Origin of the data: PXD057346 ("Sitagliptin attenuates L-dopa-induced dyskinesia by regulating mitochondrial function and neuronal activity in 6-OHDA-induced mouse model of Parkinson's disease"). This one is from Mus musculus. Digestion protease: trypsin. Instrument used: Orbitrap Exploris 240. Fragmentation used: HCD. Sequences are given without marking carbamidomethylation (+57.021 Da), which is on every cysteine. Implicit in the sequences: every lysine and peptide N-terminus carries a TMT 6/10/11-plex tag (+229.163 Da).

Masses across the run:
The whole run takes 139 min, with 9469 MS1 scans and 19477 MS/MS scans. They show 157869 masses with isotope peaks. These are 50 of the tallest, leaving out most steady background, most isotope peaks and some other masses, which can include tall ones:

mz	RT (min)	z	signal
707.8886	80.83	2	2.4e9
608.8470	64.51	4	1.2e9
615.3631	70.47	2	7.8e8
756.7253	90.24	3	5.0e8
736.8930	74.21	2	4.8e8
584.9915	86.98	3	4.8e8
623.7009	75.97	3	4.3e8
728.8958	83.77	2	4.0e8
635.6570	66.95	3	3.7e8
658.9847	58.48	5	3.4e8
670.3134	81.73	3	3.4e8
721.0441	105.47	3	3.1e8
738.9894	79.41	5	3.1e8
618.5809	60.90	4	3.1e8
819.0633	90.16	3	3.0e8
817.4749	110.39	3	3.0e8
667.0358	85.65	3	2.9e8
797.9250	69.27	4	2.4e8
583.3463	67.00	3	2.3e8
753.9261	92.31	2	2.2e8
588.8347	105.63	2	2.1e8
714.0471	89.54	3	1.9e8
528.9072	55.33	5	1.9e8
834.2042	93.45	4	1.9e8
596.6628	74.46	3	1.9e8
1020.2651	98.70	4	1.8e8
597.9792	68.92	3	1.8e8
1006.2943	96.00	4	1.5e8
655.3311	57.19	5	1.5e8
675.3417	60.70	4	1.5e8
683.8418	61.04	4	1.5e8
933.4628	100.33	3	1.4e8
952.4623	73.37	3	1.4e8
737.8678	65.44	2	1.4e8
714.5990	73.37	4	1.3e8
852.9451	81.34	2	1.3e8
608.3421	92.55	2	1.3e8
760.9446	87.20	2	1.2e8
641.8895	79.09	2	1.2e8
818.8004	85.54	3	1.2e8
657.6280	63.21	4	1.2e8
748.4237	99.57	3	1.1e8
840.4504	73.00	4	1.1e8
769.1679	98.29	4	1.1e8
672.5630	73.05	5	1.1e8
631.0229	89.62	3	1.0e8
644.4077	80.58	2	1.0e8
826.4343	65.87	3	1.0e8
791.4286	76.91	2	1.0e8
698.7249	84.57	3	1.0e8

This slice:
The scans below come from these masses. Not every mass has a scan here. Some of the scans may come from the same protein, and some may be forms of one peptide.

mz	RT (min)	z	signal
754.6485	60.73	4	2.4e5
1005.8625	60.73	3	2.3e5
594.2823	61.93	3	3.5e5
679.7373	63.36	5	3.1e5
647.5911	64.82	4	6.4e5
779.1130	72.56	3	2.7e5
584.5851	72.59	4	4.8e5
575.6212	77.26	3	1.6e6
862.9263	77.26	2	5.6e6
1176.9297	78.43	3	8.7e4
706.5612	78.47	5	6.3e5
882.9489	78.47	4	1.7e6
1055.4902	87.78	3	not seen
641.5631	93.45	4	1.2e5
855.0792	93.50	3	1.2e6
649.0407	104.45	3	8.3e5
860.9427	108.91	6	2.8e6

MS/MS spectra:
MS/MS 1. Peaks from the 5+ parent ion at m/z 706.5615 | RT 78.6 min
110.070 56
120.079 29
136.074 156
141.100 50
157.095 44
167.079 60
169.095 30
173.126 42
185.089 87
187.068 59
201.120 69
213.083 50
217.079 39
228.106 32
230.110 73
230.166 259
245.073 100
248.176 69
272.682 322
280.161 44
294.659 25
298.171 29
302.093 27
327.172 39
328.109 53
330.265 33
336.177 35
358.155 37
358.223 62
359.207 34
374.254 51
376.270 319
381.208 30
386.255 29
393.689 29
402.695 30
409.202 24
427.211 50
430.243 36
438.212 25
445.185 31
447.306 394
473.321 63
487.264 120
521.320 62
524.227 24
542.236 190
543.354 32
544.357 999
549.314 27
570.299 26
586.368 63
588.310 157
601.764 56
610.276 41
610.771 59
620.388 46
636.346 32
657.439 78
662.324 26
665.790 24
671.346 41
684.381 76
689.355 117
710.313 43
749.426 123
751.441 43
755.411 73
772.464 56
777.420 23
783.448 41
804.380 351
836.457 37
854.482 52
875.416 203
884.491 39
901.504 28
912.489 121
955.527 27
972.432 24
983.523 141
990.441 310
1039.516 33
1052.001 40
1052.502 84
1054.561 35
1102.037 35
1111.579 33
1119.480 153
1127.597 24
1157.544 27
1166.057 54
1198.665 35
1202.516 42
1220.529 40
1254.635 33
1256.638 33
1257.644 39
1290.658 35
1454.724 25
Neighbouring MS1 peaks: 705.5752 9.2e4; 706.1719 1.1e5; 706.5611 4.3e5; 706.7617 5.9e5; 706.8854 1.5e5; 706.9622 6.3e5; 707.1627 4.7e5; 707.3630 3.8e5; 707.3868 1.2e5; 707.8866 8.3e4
Suggested sequence: QETTDADETQAYYKVEPSLEDLPAK
Certainty: high
Peak labels:
| m/z | ion |
|---|---|
| 376.270 | y1 +K |
| 447.306 | y2 +A |
| 544.357 | y3 +P |
| 272.682 | y3(2+) |
| 657.439 | y4 +L |
| 772.464 | y5 +D |
| 901.504 | y6 +E |
| 1198.665 | y9 +PSL |
| 358.223 | b1 +Q |
| 487.264 | b2 +E |
| 588.310 | b3 +T |
| 689.355 | b4 +T |
| 804.380 | b5 +D |
| 875.416 | b6 +A |
| 990.441 | b7 +D |
| 1119.480 | b8 +E |
| 1220.529 | b9 +T |
| 1052.001 | b14(2+) |
| 1166.057 | b16(2+) +VE |
| 570.299 | b3-H2O |
| 671.346 | b4-H2O |
| 972.432 | b7-H2O |
| 1202.516 | b9-H2O |
| 1157.544 | b16-NH3(2+) |
| 141.100 | int PA-CO |
| 157.095 | int PS-CO |
| 167.079 | int PS-H2O |
| 169.095 | int PA |
| 173.126 | int SL-CO |
| 185.089 | int PS |
| 187.068 | int DA |
| 201.120 | int SL |
| 217.079 | int TD |
| 230.110 | int TQ |
| 245.073 | int DE |
| 280.161 | int PSL-H2O |
| 298.171 | int PSL |
| 302.093 | int DAD |
| 358.155 | int LED |
| 427.211 | int EPSL |
| 445.185 | int SLED |
| 521.320 | int YK |
| 542.236 | int PSLED |
| 586.368 | int KVE |
| 620.388 | int YKV |
| 684.381 | int YYK |
| 749.426 | int YKVE |
| 755.411 | int AYYK |
| 783.448 | int YYKV |
| 136.074 | Imm-Y |
| 230.166 | tag ion |
| 1052.502 | b14(2+) isotope |

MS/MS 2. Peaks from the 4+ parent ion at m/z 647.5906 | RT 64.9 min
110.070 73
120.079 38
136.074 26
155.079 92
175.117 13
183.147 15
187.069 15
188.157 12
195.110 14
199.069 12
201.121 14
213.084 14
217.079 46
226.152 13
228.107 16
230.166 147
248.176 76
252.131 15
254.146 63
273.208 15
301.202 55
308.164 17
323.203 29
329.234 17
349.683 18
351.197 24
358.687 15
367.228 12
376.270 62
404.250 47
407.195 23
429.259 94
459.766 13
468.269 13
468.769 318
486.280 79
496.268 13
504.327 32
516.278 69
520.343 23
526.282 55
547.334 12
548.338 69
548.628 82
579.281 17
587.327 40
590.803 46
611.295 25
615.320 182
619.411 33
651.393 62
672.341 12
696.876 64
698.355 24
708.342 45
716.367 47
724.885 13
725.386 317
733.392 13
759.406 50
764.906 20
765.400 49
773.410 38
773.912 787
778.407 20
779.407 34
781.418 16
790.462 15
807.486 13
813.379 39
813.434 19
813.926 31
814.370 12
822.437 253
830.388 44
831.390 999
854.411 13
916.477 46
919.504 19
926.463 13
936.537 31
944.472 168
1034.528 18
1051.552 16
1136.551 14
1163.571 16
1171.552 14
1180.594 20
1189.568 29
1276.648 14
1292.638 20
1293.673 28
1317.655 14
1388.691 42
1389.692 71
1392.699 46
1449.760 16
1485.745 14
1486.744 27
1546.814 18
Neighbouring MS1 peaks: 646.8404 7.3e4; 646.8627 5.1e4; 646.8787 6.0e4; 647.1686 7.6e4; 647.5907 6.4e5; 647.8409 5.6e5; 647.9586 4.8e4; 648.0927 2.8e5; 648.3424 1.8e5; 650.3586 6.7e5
Suggested sequence: AQGETDLPPGVLEDERFQK
Certainty: high
Peak labels:
| m/z | ion |
|---|---|
| 376.270 | y1 +K |
| 504.327 | y2 +Q |
| 651.393 | y3 +F |
| 807.486 | y4 +R |
| 404.250 | y4(2+) |
| 936.537 | y5 +E |
| 468.769 | y5(2+) |
| 1051.552 | y6 +D |
| 526.282 | y6(2+) |
| 1180.594 | y7 +E |
| 590.803 | y7(2+) |
| 1293.673 | y8 +L |
| 696.876 | y9(2+) +V |
| 1449.760 | y10 +G |
| 725.386 | y10(2+) |
| 1546.814 | y11 +P |
| 773.912 | y11(2+) |
| 516.278 | y11(3+) |
| 822.437 | y12(2+) +P |
| 548.628 | y12(3+) |
| 301.202 | b1 +A |
| 429.259 | b2 +Q |
| 486.280 | b3 +G |
| 615.320 | b4 +E |
| 716.367 | b5 +T |
| 831.390 | b6 +D |
| 944.472 | b7 +L |
| 790.462 | y4-NH3 |
| 919.504 | y5-NH3 |
| 459.766 | y5-H2O(2+) |
| 1034.528 | y6-NH3 |
| 1163.571 | y7-NH3 |
| 764.906 | y11-H2O(2+) |
| 765.400 | y11-NH3(2+) |
| 813.434 | y12-H2O(2+) |
| 813.926 | y12-NH3(2+) |
| 468.269 | b3-H2O |
| 698.355 | b5-H2O |
| 813.379 | b6-H2O |
| 814.370 | b6-NH3 |
| 926.463 | b7-H2O |
| 1276.648 | b11-H2O |
| 273.208 | a1 |
| 587.327 | a4 |
| 916.477 | a7 |
| 155.079 | int PG |
| 187.069 | int GE |
| 195.110 | int PP |
| 199.069 | int TD-H2O |
| 217.079 | int TD |
| 252.131 | int PPG |
| 254.146 | int PGV |
| 351.197 | int PPGV |
| 367.228 | int PGVL |
| 496.268 | int PGVLE |
| 611.295 | int PGVLED |
| 120.079 | Imm-F |
| 230.166 | tag ion |

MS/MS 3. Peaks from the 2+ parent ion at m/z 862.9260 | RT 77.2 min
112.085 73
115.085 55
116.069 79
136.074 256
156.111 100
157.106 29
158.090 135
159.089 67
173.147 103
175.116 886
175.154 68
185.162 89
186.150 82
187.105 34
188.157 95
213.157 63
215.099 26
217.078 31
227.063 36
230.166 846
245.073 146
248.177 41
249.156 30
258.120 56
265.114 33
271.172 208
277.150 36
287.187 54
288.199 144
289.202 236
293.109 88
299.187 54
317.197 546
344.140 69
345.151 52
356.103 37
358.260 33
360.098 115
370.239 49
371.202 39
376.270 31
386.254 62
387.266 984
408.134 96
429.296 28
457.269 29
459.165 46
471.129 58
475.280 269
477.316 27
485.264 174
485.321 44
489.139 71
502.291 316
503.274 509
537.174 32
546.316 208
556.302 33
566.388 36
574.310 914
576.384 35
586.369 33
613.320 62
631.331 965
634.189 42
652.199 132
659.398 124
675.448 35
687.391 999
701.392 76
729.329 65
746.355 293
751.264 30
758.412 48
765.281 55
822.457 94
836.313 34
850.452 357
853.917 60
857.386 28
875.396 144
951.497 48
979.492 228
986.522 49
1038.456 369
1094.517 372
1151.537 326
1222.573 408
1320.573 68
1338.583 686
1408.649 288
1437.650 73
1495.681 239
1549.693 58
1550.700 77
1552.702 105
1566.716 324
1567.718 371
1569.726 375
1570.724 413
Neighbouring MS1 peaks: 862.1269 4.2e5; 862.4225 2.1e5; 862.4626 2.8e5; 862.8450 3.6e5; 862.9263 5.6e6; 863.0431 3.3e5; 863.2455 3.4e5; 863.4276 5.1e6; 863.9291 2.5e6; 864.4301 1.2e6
Suggested sequence: SWALYEDEDVIR
Certainty: high
Peak labels:
| m/z | ion |
|---|---|
| 175.116 | y1 +R |
| 288.199 | y2 +I |
| 387.266 | y3 +V |
| 502.291 | y4 +D |
| 631.331 | y5 +E |
| 746.355 | y6 +D |
| 875.396 | y7 +E |
| 1038.456 | y8 +Y |
| 1151.537 | y9 +L |
| 1222.573 | y10 +A |
| 1408.649 | y11 +W |
| 317.197 | b1 +S |
| 503.274 | b2 +W |
| 574.310 | b3 +A |
| 687.391 | b4 +L |
| 850.452 | b5 +Y |
| 979.492 | b6 +E |
| 1094.517 | b7 +D |
| 1338.583 | b9 +ED |
| 1437.650 | b10 +V |
| 157.106 | y1-H2O |
| 158.090 | y1-NH3 |
| 271.172 | y2-NH3 |
| 370.239 | y3-NH3 |
| 613.320 | y5-H2O |
| 729.329 | y6-NH3 |
| 857.386 | y7-H2O |
| 485.264 | b2-H2O |
| 556.302 | b3-H2O |
| 1320.573 | b9-H2O |
| 289.202 | a1 |
| 475.280 | a2 |
| 546.316 | a3 |
| 659.398 | a4 |
| 822.457 | a5 |
| 951.497 | a6 |
| 853.917 | precursor-H2O(2+) |
| 185.162 | int VI-CO |
| 187.105 | int DV-CO |
| 213.157 | int VI |
| 215.099 | int DV |
| 217.078 | int ED-CO |
| 227.063 | int ED-H2O |
| 245.073 | int ED |
| 249.156 | int LY-CO |
| 258.120 | int WA |
| 265.114 | int YE-CO |
| 277.150 | int LY |
| 293.109 | int YE |
| 344.140 | int EDV |
| 360.098 | int DED |
| 371.202 | int WAL |
| 408.134 | int YED |
| 459.165 | int DEDV |
| 489.139 | int EDED |
| 537.174 | int YEDE |
| 112.085 | Imm-R-NH3 |
| 136.074 | Imm-Y |
| 159.089 | Imm-W |
| 230.166 | tag ion |

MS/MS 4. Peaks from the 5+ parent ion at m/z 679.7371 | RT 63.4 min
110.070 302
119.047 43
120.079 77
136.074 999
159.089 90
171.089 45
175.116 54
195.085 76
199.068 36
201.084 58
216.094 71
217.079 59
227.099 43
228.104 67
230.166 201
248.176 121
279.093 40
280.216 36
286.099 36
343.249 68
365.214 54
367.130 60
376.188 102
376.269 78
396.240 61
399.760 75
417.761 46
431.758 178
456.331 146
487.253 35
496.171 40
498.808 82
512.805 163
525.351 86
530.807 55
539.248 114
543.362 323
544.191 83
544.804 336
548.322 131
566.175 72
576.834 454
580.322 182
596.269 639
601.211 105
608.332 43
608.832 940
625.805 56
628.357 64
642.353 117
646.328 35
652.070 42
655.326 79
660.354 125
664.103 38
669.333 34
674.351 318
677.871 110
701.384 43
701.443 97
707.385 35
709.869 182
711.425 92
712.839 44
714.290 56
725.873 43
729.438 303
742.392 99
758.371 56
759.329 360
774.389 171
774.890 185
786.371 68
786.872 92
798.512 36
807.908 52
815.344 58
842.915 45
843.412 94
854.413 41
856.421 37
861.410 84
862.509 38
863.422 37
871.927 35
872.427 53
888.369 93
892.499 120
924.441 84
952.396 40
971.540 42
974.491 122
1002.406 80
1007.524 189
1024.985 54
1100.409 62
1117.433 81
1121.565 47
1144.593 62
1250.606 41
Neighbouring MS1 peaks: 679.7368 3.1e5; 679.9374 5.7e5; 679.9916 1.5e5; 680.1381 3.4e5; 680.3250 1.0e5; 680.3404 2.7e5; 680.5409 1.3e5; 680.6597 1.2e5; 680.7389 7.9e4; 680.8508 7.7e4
Suggested sequence: KM(ox)GAPEAGMAEYLFDKHTLGHGDES
Certainty: high
Peak labels:
| m/z | ion |
|---|---|
| 544.191 | y5 |
| 601.211 | y6 +G |
| 714.290 | y7 +L |
| 815.344 | y8 +T |
| 952.396 | y9 +H |
| 655.326 | y10(2+) +K |
| 712.839 | y11(2+) +D |
| 786.371 | y12(2+) +F |
| 842.915 | y13(2+) +L |
| 924.441 | y14(2+) +Y |
| 396.240 | b3(2+) +KM(ox)G |
| 862.509 | b4 +A |
| 431.758 | b4(2+) |
| 544.804 | b6(2+) +PE |
| 580.322 | b7(2+) +A |
| 608.832 | b8(2+) +G |
| 674.351 | b9(2+) +M |
| 709.869 | b10(2+) +A |
| 774.389 | b11(2+) +E |
| 217.079 | y2-H2O |
| 646.328 | y10-H2O(2+) |
| 798.512 | b4-CH4SO |
| 367.130 | int GHGD |
| 110.070 | Imm-H |
| 120.079 | Imm-F |
| 136.074 | Imm-Y |
| 230.166 | tag ion |
| 774.890 | b11(2+) isotope |
| 786.872 | y12(2+) isotope |

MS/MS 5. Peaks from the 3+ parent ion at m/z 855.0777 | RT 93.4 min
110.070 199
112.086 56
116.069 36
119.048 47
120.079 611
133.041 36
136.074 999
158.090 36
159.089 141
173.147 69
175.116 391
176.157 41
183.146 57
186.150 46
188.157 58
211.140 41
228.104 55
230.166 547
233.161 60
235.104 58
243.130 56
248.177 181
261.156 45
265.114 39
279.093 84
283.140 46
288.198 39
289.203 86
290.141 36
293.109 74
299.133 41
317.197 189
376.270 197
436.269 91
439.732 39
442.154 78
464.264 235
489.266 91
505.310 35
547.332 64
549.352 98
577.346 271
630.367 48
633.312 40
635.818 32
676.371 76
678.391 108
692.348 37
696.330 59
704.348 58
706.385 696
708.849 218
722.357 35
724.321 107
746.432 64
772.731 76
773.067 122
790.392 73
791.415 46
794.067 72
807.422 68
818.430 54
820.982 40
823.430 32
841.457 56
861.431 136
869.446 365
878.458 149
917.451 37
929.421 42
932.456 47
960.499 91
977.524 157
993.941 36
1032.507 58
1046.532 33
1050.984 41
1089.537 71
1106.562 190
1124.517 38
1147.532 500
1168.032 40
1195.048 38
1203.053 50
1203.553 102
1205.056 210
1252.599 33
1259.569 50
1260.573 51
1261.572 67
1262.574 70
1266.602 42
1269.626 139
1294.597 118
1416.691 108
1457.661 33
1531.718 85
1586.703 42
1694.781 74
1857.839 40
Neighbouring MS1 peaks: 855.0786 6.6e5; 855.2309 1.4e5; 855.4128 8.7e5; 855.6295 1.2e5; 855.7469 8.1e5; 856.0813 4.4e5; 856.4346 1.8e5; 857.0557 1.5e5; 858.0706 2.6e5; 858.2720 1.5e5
Suggested sequence: SFLEYYDFYEVACKDR
Certainty: high
Peak labels:
| m/z | ion |
|---|---|
| 175.116 | y1 +R |
| 290.141 | y2 +D |
| 807.422 | y4 +CK |
| 878.458 | y5 +A |
| 439.732 | y5(2+) |
| 977.524 | y6 +V |
| 489.266 | y6(2+) |
| 1106.562 | y7 +E |
| 1269.626 | y8 +Y |
| 1416.691 | y9 +F |
| 708.849 | y9(2+) |
| 1531.718 | y10 +D |
| 1694.781 | y11 +Y |
| 1857.839 | y12 +Y |
| 929.421 | y12(2+) |
| 993.941 | y13(2+) +E |
| 317.197 | b1 +S |
| 464.264 | b2 +F |
| 577.346 | b3 +L |
| 706.385 | b4 +E |
| 869.446 | b5 +Y |
| 1032.507 | b6 +Y |
| 1147.532 | b7 +D |
| 1294.597 | b8 +F |
| 1457.661 | b9 +Y |
| 1586.703 | b10 +E |
| 1195.048 | b15(2+) |
| 158.090 | y1-NH3 |
| 630.367 | y3-NH3 |
| 790.392 | y4-NH3 |
| 861.431 | y5-NH3 |
| 960.499 | y6-NH3 |
| 1089.537 | y7-NH3 |
| 1252.599 | y8-NH3 |
| 289.203 | a1 |
| 436.269 | a2 |
| 549.352 | a3 |
| 678.391 | a4 |
| 841.457 | a5 |
| 1266.602 | a8 |
| 233.161 | int FL-CO |
| 243.130 | int LE |
| 261.156 | int FL |
| 265.114 | int EY-CO |
| 279.093 | int YD |
| 293.109 | int EY |
| 442.154 | int YYD |
| 633.312 | int CKD |
| 704.348 | int ACKD |
| 112.086 | Imm-R-NH3 |
| 120.079 | Imm-F |
| 133.041 | Imm-C(cam) |
| 136.074 | Imm-Y |
| 230.166 | tag ion |

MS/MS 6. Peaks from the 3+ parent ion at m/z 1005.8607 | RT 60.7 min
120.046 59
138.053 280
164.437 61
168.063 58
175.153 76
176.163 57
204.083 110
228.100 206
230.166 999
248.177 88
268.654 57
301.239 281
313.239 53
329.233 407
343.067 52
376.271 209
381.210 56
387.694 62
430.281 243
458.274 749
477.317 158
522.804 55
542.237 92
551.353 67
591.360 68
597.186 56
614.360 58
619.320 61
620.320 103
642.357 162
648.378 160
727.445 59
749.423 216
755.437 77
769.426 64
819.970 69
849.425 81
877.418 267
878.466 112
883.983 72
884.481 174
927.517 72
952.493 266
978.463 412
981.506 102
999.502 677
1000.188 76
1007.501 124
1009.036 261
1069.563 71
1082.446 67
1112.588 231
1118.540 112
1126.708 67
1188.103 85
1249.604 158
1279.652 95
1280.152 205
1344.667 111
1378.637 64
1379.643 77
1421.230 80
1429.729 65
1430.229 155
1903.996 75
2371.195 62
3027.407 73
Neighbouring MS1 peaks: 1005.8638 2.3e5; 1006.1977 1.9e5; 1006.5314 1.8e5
Suggested sequence: VEPSLEDLPAKENQEETGNTK
Certainty: high
Peak labels:
| m/z | ion |
|---|---|
| 376.271 | y1 +K |
| 477.317 | y2 +T |
| 591.360 | y3 +N |
| 648.378 | y4 +G |
| 749.423 | y5 +T |
| 878.466 | y6 +E |
| 1007.501 | y7 +E |
| 1249.604 | y9 +NQ |
| 1378.637 | y10 +E |
| 1903.996 | y13 +PAK |
| 952.493 | y13(2+) |
| 1009.036 | y14(2+) +L |
| 1279.652 | y19(2+) |
| 329.233 | b1 +V |
| 458.274 | b2 +E |
| 642.357 | b4 +PS |
| 755.437 | b5 +L |
| 884.481 | b6 +E |
| 999.502 | b7 +D |
| 1112.588 | b8 +L |
| 883.983 | b12(2+) |
| 1069.563 | b15(2+) +NQE |
| 1118.540 | y8-NH3 |
| 301.239 | a1 |
| 430.281 | a2 |
| 614.360 | a4 |
| 727.445 | a5 |
| 1000.188 | precursor-NH3(3+) |
| 542.237 | int PSLED |
| 769.426 | int PAKEN |
| 230.166 | tag ion |
| 1280.152 | y19(2+) isotope |
| 1379.643 | y10 isotope |

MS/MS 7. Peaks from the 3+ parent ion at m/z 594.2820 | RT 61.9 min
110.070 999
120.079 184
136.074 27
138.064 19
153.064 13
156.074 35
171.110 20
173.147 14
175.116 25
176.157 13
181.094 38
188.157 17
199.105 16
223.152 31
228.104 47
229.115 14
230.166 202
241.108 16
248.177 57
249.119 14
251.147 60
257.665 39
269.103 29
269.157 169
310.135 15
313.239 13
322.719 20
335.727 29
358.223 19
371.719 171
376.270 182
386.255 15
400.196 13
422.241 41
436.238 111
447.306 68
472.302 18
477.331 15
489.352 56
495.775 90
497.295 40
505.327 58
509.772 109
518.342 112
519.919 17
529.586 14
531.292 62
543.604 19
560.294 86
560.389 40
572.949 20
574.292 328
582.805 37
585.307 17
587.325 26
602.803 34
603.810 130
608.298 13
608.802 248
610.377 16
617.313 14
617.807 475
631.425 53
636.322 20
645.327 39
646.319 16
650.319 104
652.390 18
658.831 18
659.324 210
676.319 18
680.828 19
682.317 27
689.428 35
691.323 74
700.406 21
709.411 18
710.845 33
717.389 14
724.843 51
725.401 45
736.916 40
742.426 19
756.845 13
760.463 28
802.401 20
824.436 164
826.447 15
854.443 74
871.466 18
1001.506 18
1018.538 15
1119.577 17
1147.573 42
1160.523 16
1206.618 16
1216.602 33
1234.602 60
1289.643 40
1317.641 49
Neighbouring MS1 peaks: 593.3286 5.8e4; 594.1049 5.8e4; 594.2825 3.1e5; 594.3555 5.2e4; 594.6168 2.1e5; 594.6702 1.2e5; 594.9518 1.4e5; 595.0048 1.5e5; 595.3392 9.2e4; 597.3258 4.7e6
Suggested sequence: QRIDEFESM(ox)MHL
Certainty: high
Peak labels:
| m/z | ion |
|---|---|
| 269.157 | y2 +HL |
| 400.196 | y3 +M |
| 358.223 | b1 +Q |
| 257.665 | b2(2+) +R |
| 742.426 | b4 +ID |
| 371.719 | b4(2+) |
| 871.466 | b5 +E |
| 436.238 | b5(2+) |
| 1018.538 | b6 +F |
| 509.772 | b6(2+) |
| 1147.573 | b7 +E |
| 574.292 | b7(2+) |
| 1234.602 | b8 +S |
| 617.807 | b8(2+) |
| 691.323 | b9(2+) +M(ox) |
| 756.845 | b10(2+) +M |
| 251.147 | y2-H2O |
| 497.295 | b2-NH3 |
| 610.377 | b3-NH3 |
| 725.401 | b4-NH3 |
| 854.443 | b5-NH3 |
| 1001.506 | b6-NH3 |
| 1216.602 | b8-H2O |
| 608.802 | b8-H2O(2+) |
| 1317.641 | b9-CH4SO |
| 682.317 | b9-H2O(2+) |
| 1119.577 | a7 |
| 1206.618 | a8 |
| 572.949 | precursor-CH4SO(3+) |
| 229.115 | int ID |
| 241.108 | int MH-CO |
| 269.103 | int MH |
| 110.070 | Imm-H |
| 120.079 | Imm-F |
| 230.166 | tag ion |

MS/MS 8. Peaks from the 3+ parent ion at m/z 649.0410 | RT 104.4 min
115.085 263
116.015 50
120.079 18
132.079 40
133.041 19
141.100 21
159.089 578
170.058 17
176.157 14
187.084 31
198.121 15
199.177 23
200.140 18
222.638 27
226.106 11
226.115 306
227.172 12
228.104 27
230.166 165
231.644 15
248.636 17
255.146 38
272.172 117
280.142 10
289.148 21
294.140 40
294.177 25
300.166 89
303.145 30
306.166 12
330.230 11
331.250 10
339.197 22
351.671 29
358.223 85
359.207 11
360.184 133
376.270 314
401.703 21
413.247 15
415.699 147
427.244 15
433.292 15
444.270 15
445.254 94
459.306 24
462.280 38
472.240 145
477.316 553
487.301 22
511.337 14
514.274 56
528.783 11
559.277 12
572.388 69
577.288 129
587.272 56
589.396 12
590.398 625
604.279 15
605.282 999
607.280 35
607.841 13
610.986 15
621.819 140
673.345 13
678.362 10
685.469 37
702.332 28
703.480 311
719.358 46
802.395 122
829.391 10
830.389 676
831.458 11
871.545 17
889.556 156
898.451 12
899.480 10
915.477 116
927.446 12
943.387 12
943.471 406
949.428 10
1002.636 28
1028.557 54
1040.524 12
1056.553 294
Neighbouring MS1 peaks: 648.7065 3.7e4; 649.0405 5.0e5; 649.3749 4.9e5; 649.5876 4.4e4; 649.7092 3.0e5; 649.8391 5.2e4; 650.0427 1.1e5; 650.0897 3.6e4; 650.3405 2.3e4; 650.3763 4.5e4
Suggested sequence: QSCPQLLWLLTK
Certainty: high
Peak labels:
| m/z | ion |
|---|---|
| 376.270 | y1 +K |
| 477.316 | y2 +T |
| 590.398 | y3 +L |
| 703.480 | y4 +L |
| 889.556 | y5 +W |
| 1002.636 | y6 +L |
| 358.223 | b1 +Q |
| 445.254 | b2 +S |
| 605.282 | b3 +C |
| 702.332 | b4 +P |
| 830.389 | b5 +Q |
| 943.471 | b6 +L |
| 1056.553 | b7 +L |
| 459.306 | y2-H2O |
| 572.388 | y3-H2O |
| 685.469 | y4-H2O |
| 871.545 | y5-H2O |
| 427.244 | b2-H2O |
| 587.272 | b3-H2O |
| 330.230 | a1 |
| 577.288 | a3 |
| 802.395 | a5 |
| 915.477 | a6 |
| 1028.557 | a7 |
| 198.121 | int PQ-CO |
| 199.177 | int LL-CO |
| 226.115 | int PQ |
| 227.172 | int LL |
| 272.172 | int LW-CO |
| 300.166 | int LW |
| 339.197 | int PQL |
| 413.247 | int LLW |
| 133.041 | Imm-C(cam) |
| 159.089 | Imm-W |
| 230.166 | tag ion |

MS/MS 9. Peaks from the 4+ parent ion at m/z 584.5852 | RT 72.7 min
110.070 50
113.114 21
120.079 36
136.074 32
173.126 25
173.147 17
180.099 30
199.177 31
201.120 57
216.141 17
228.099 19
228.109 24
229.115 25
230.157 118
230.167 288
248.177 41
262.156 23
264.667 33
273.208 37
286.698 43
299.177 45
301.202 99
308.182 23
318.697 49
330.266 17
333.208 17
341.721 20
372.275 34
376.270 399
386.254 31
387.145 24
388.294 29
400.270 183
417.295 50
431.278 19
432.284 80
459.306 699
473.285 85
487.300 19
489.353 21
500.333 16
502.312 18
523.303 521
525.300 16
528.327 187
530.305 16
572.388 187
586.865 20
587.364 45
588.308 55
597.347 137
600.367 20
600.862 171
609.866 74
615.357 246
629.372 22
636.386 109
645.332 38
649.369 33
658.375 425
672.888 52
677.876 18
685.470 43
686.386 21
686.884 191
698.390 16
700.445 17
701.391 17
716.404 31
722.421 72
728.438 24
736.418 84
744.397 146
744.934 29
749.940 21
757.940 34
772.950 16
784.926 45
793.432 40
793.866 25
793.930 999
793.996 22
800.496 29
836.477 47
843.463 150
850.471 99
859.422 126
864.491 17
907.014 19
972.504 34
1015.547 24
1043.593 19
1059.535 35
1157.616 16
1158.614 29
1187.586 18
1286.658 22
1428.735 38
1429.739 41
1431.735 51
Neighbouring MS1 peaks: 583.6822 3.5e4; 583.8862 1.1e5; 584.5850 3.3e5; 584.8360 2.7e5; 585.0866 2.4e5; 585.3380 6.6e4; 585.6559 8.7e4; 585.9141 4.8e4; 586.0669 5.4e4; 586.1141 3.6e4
Suggested sequence: AVQSLDKN(deam)GVDLLM(ox)K
Certainty: high
Peak labels:
| m/z | ion |
|---|---|
| 376.270 | y1 +K |
| 523.303 | y2 +M(ox) |
| 262.156 | y2(2+) |
| 636.386 | y3 +L |
| 318.697 | y3(2+) |
| 864.491 | y5 +DL |
| 301.202 | b1 +A |
| 400.270 | b2 +V |
| 528.327 | b3 +Q |
| 615.357 | b4 +S |
| 728.438 | b5 +L |
| 843.463 | b6 +D |
| 600.862 | b7(2+) +K |
| 658.375 | b8(2+) +N(deam) |
| 686.884 | b9(2+) +G |
| 736.418 | b10(2+) +V |
| 793.930 | b11(2+) +D |
| 850.471 | b12(2+) +L |
| 907.014 | b13(2+) +L |
| 459.306 | y2-CH4SO |
| 230.157 | y2-CH4SO(2+) |
| 572.388 | y3-CH4SO |
| 286.698 | y3-CH4SO(2+) |
| 685.470 | y4-CH4SO |
| 800.496 | y5-CH4SO |
| 597.347 | b4-H2O |
| 649.369 | b8-H2O(2+) |
| 677.876 | b9-H2O(2+) |
| 784.926 | b11-H2O(2+) |
| 273.208 | a1 |
| 372.275 | a2 |
| 500.333 | a3 |
| 587.364 | a4 |
| 700.445 | a5 |
| 173.126 | int SL-CO |
| 201.120 | int SL |
| 229.115 | int LD |
| 387.145 | int N(deam)GVD |
| 473.285 | int DK |
| 530.305 | int KN(deam)G |
| 588.308 | int DKN(deam) |
| 629.372 | int KN(deam)GV |
| 645.332 | int DKN(deam)G |
| 701.391 | int LDKN(deam) |
| 230.167 | tag ion |

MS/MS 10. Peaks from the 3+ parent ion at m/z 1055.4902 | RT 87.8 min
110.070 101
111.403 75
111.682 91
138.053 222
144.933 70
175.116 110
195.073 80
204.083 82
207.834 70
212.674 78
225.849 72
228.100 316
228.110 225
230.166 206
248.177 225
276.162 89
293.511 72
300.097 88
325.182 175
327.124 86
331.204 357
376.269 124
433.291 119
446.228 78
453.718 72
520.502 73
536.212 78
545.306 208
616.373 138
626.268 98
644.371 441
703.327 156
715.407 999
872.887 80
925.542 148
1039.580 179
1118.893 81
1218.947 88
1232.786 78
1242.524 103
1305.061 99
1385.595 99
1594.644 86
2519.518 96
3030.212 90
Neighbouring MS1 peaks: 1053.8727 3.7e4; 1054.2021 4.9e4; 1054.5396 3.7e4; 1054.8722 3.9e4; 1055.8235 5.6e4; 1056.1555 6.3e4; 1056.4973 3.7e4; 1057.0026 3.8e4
Suggested sequence: DISVAPLNADDQTLLEQM(ox)M(ox)DQEDGVR
Certainty: fairly high
Peak labels:
| m/z | ion |
|---|---|
| 175.116 | y1 +R |
| 331.204 | y3 +GV |
| 446.228 | y4 +D |
| 703.327 | y6 +QE |
| 545.306 | b3 +DIS |
| 644.371 | b4 +V |
| 715.407 | b5 +A |
| 925.542 | b7 +PL |
| 1039.580 | b8 +N |
| 616.373 | a4 |
| 325.182 | int PLN |
| 626.268 | int PLNADD |
| 230.166 | tag ion |

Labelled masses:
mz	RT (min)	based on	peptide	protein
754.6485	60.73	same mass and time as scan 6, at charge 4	VEPSLEDLPAKENQEETGNTK	Ermn
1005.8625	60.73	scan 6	VEPSLEDLPAKENQEETGNTK	Ermn
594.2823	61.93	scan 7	QRIDEFESM(ox)MHL	Ermn
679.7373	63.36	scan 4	KM(ox)GAPEAGMAEYLFDKHTLGHGDES	Fth1
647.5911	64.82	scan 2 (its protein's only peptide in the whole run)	AQGETDLPPGVLEDERFQK	Wwc2 (rests on one peptide)
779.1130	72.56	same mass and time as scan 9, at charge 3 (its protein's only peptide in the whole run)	AVQSLDKN(deam)GVDLLM(ox)K	Arpc5 (rests on one peptide)
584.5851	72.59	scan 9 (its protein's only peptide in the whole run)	AVQSLDKN(deam)GVDLLM(ox)K	Arpc5 (rests on one peptide)
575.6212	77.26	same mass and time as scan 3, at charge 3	SWALYEDEDVIR	Nckipsd
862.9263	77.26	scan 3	SWALYEDEDVIR	Nckipsd
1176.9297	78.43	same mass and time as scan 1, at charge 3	QETTDADETQAYYKVEPSLEDLPAK	Ermn
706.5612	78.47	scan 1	QETTDADETQAYYKVEPSLEDLPAK	Ermn
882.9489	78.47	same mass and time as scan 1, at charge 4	QETTDADETQAYYKVEPSLEDLPAK	Ermn
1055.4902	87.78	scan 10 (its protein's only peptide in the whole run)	DISVAPLNADDQTLLEQM(ox)M(ox)DQEDGVR	Xpr1 (rests on one peptide)
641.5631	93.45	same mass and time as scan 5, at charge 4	SFLEYYDFYEVACKDR	Ube2z
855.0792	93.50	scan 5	SFLEYYDFYEVACKDR	Ube2z
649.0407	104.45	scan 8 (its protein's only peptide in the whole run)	QSCPQLLWLLTK	Fam151b (rests on one peptide)
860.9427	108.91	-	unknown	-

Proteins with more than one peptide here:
- Scans 1, 6 and 7: 3 peptides of Ermin (Ermn, Q5EBJ4). These scans cover residues 31-65 and 270-281 of its 281 residues.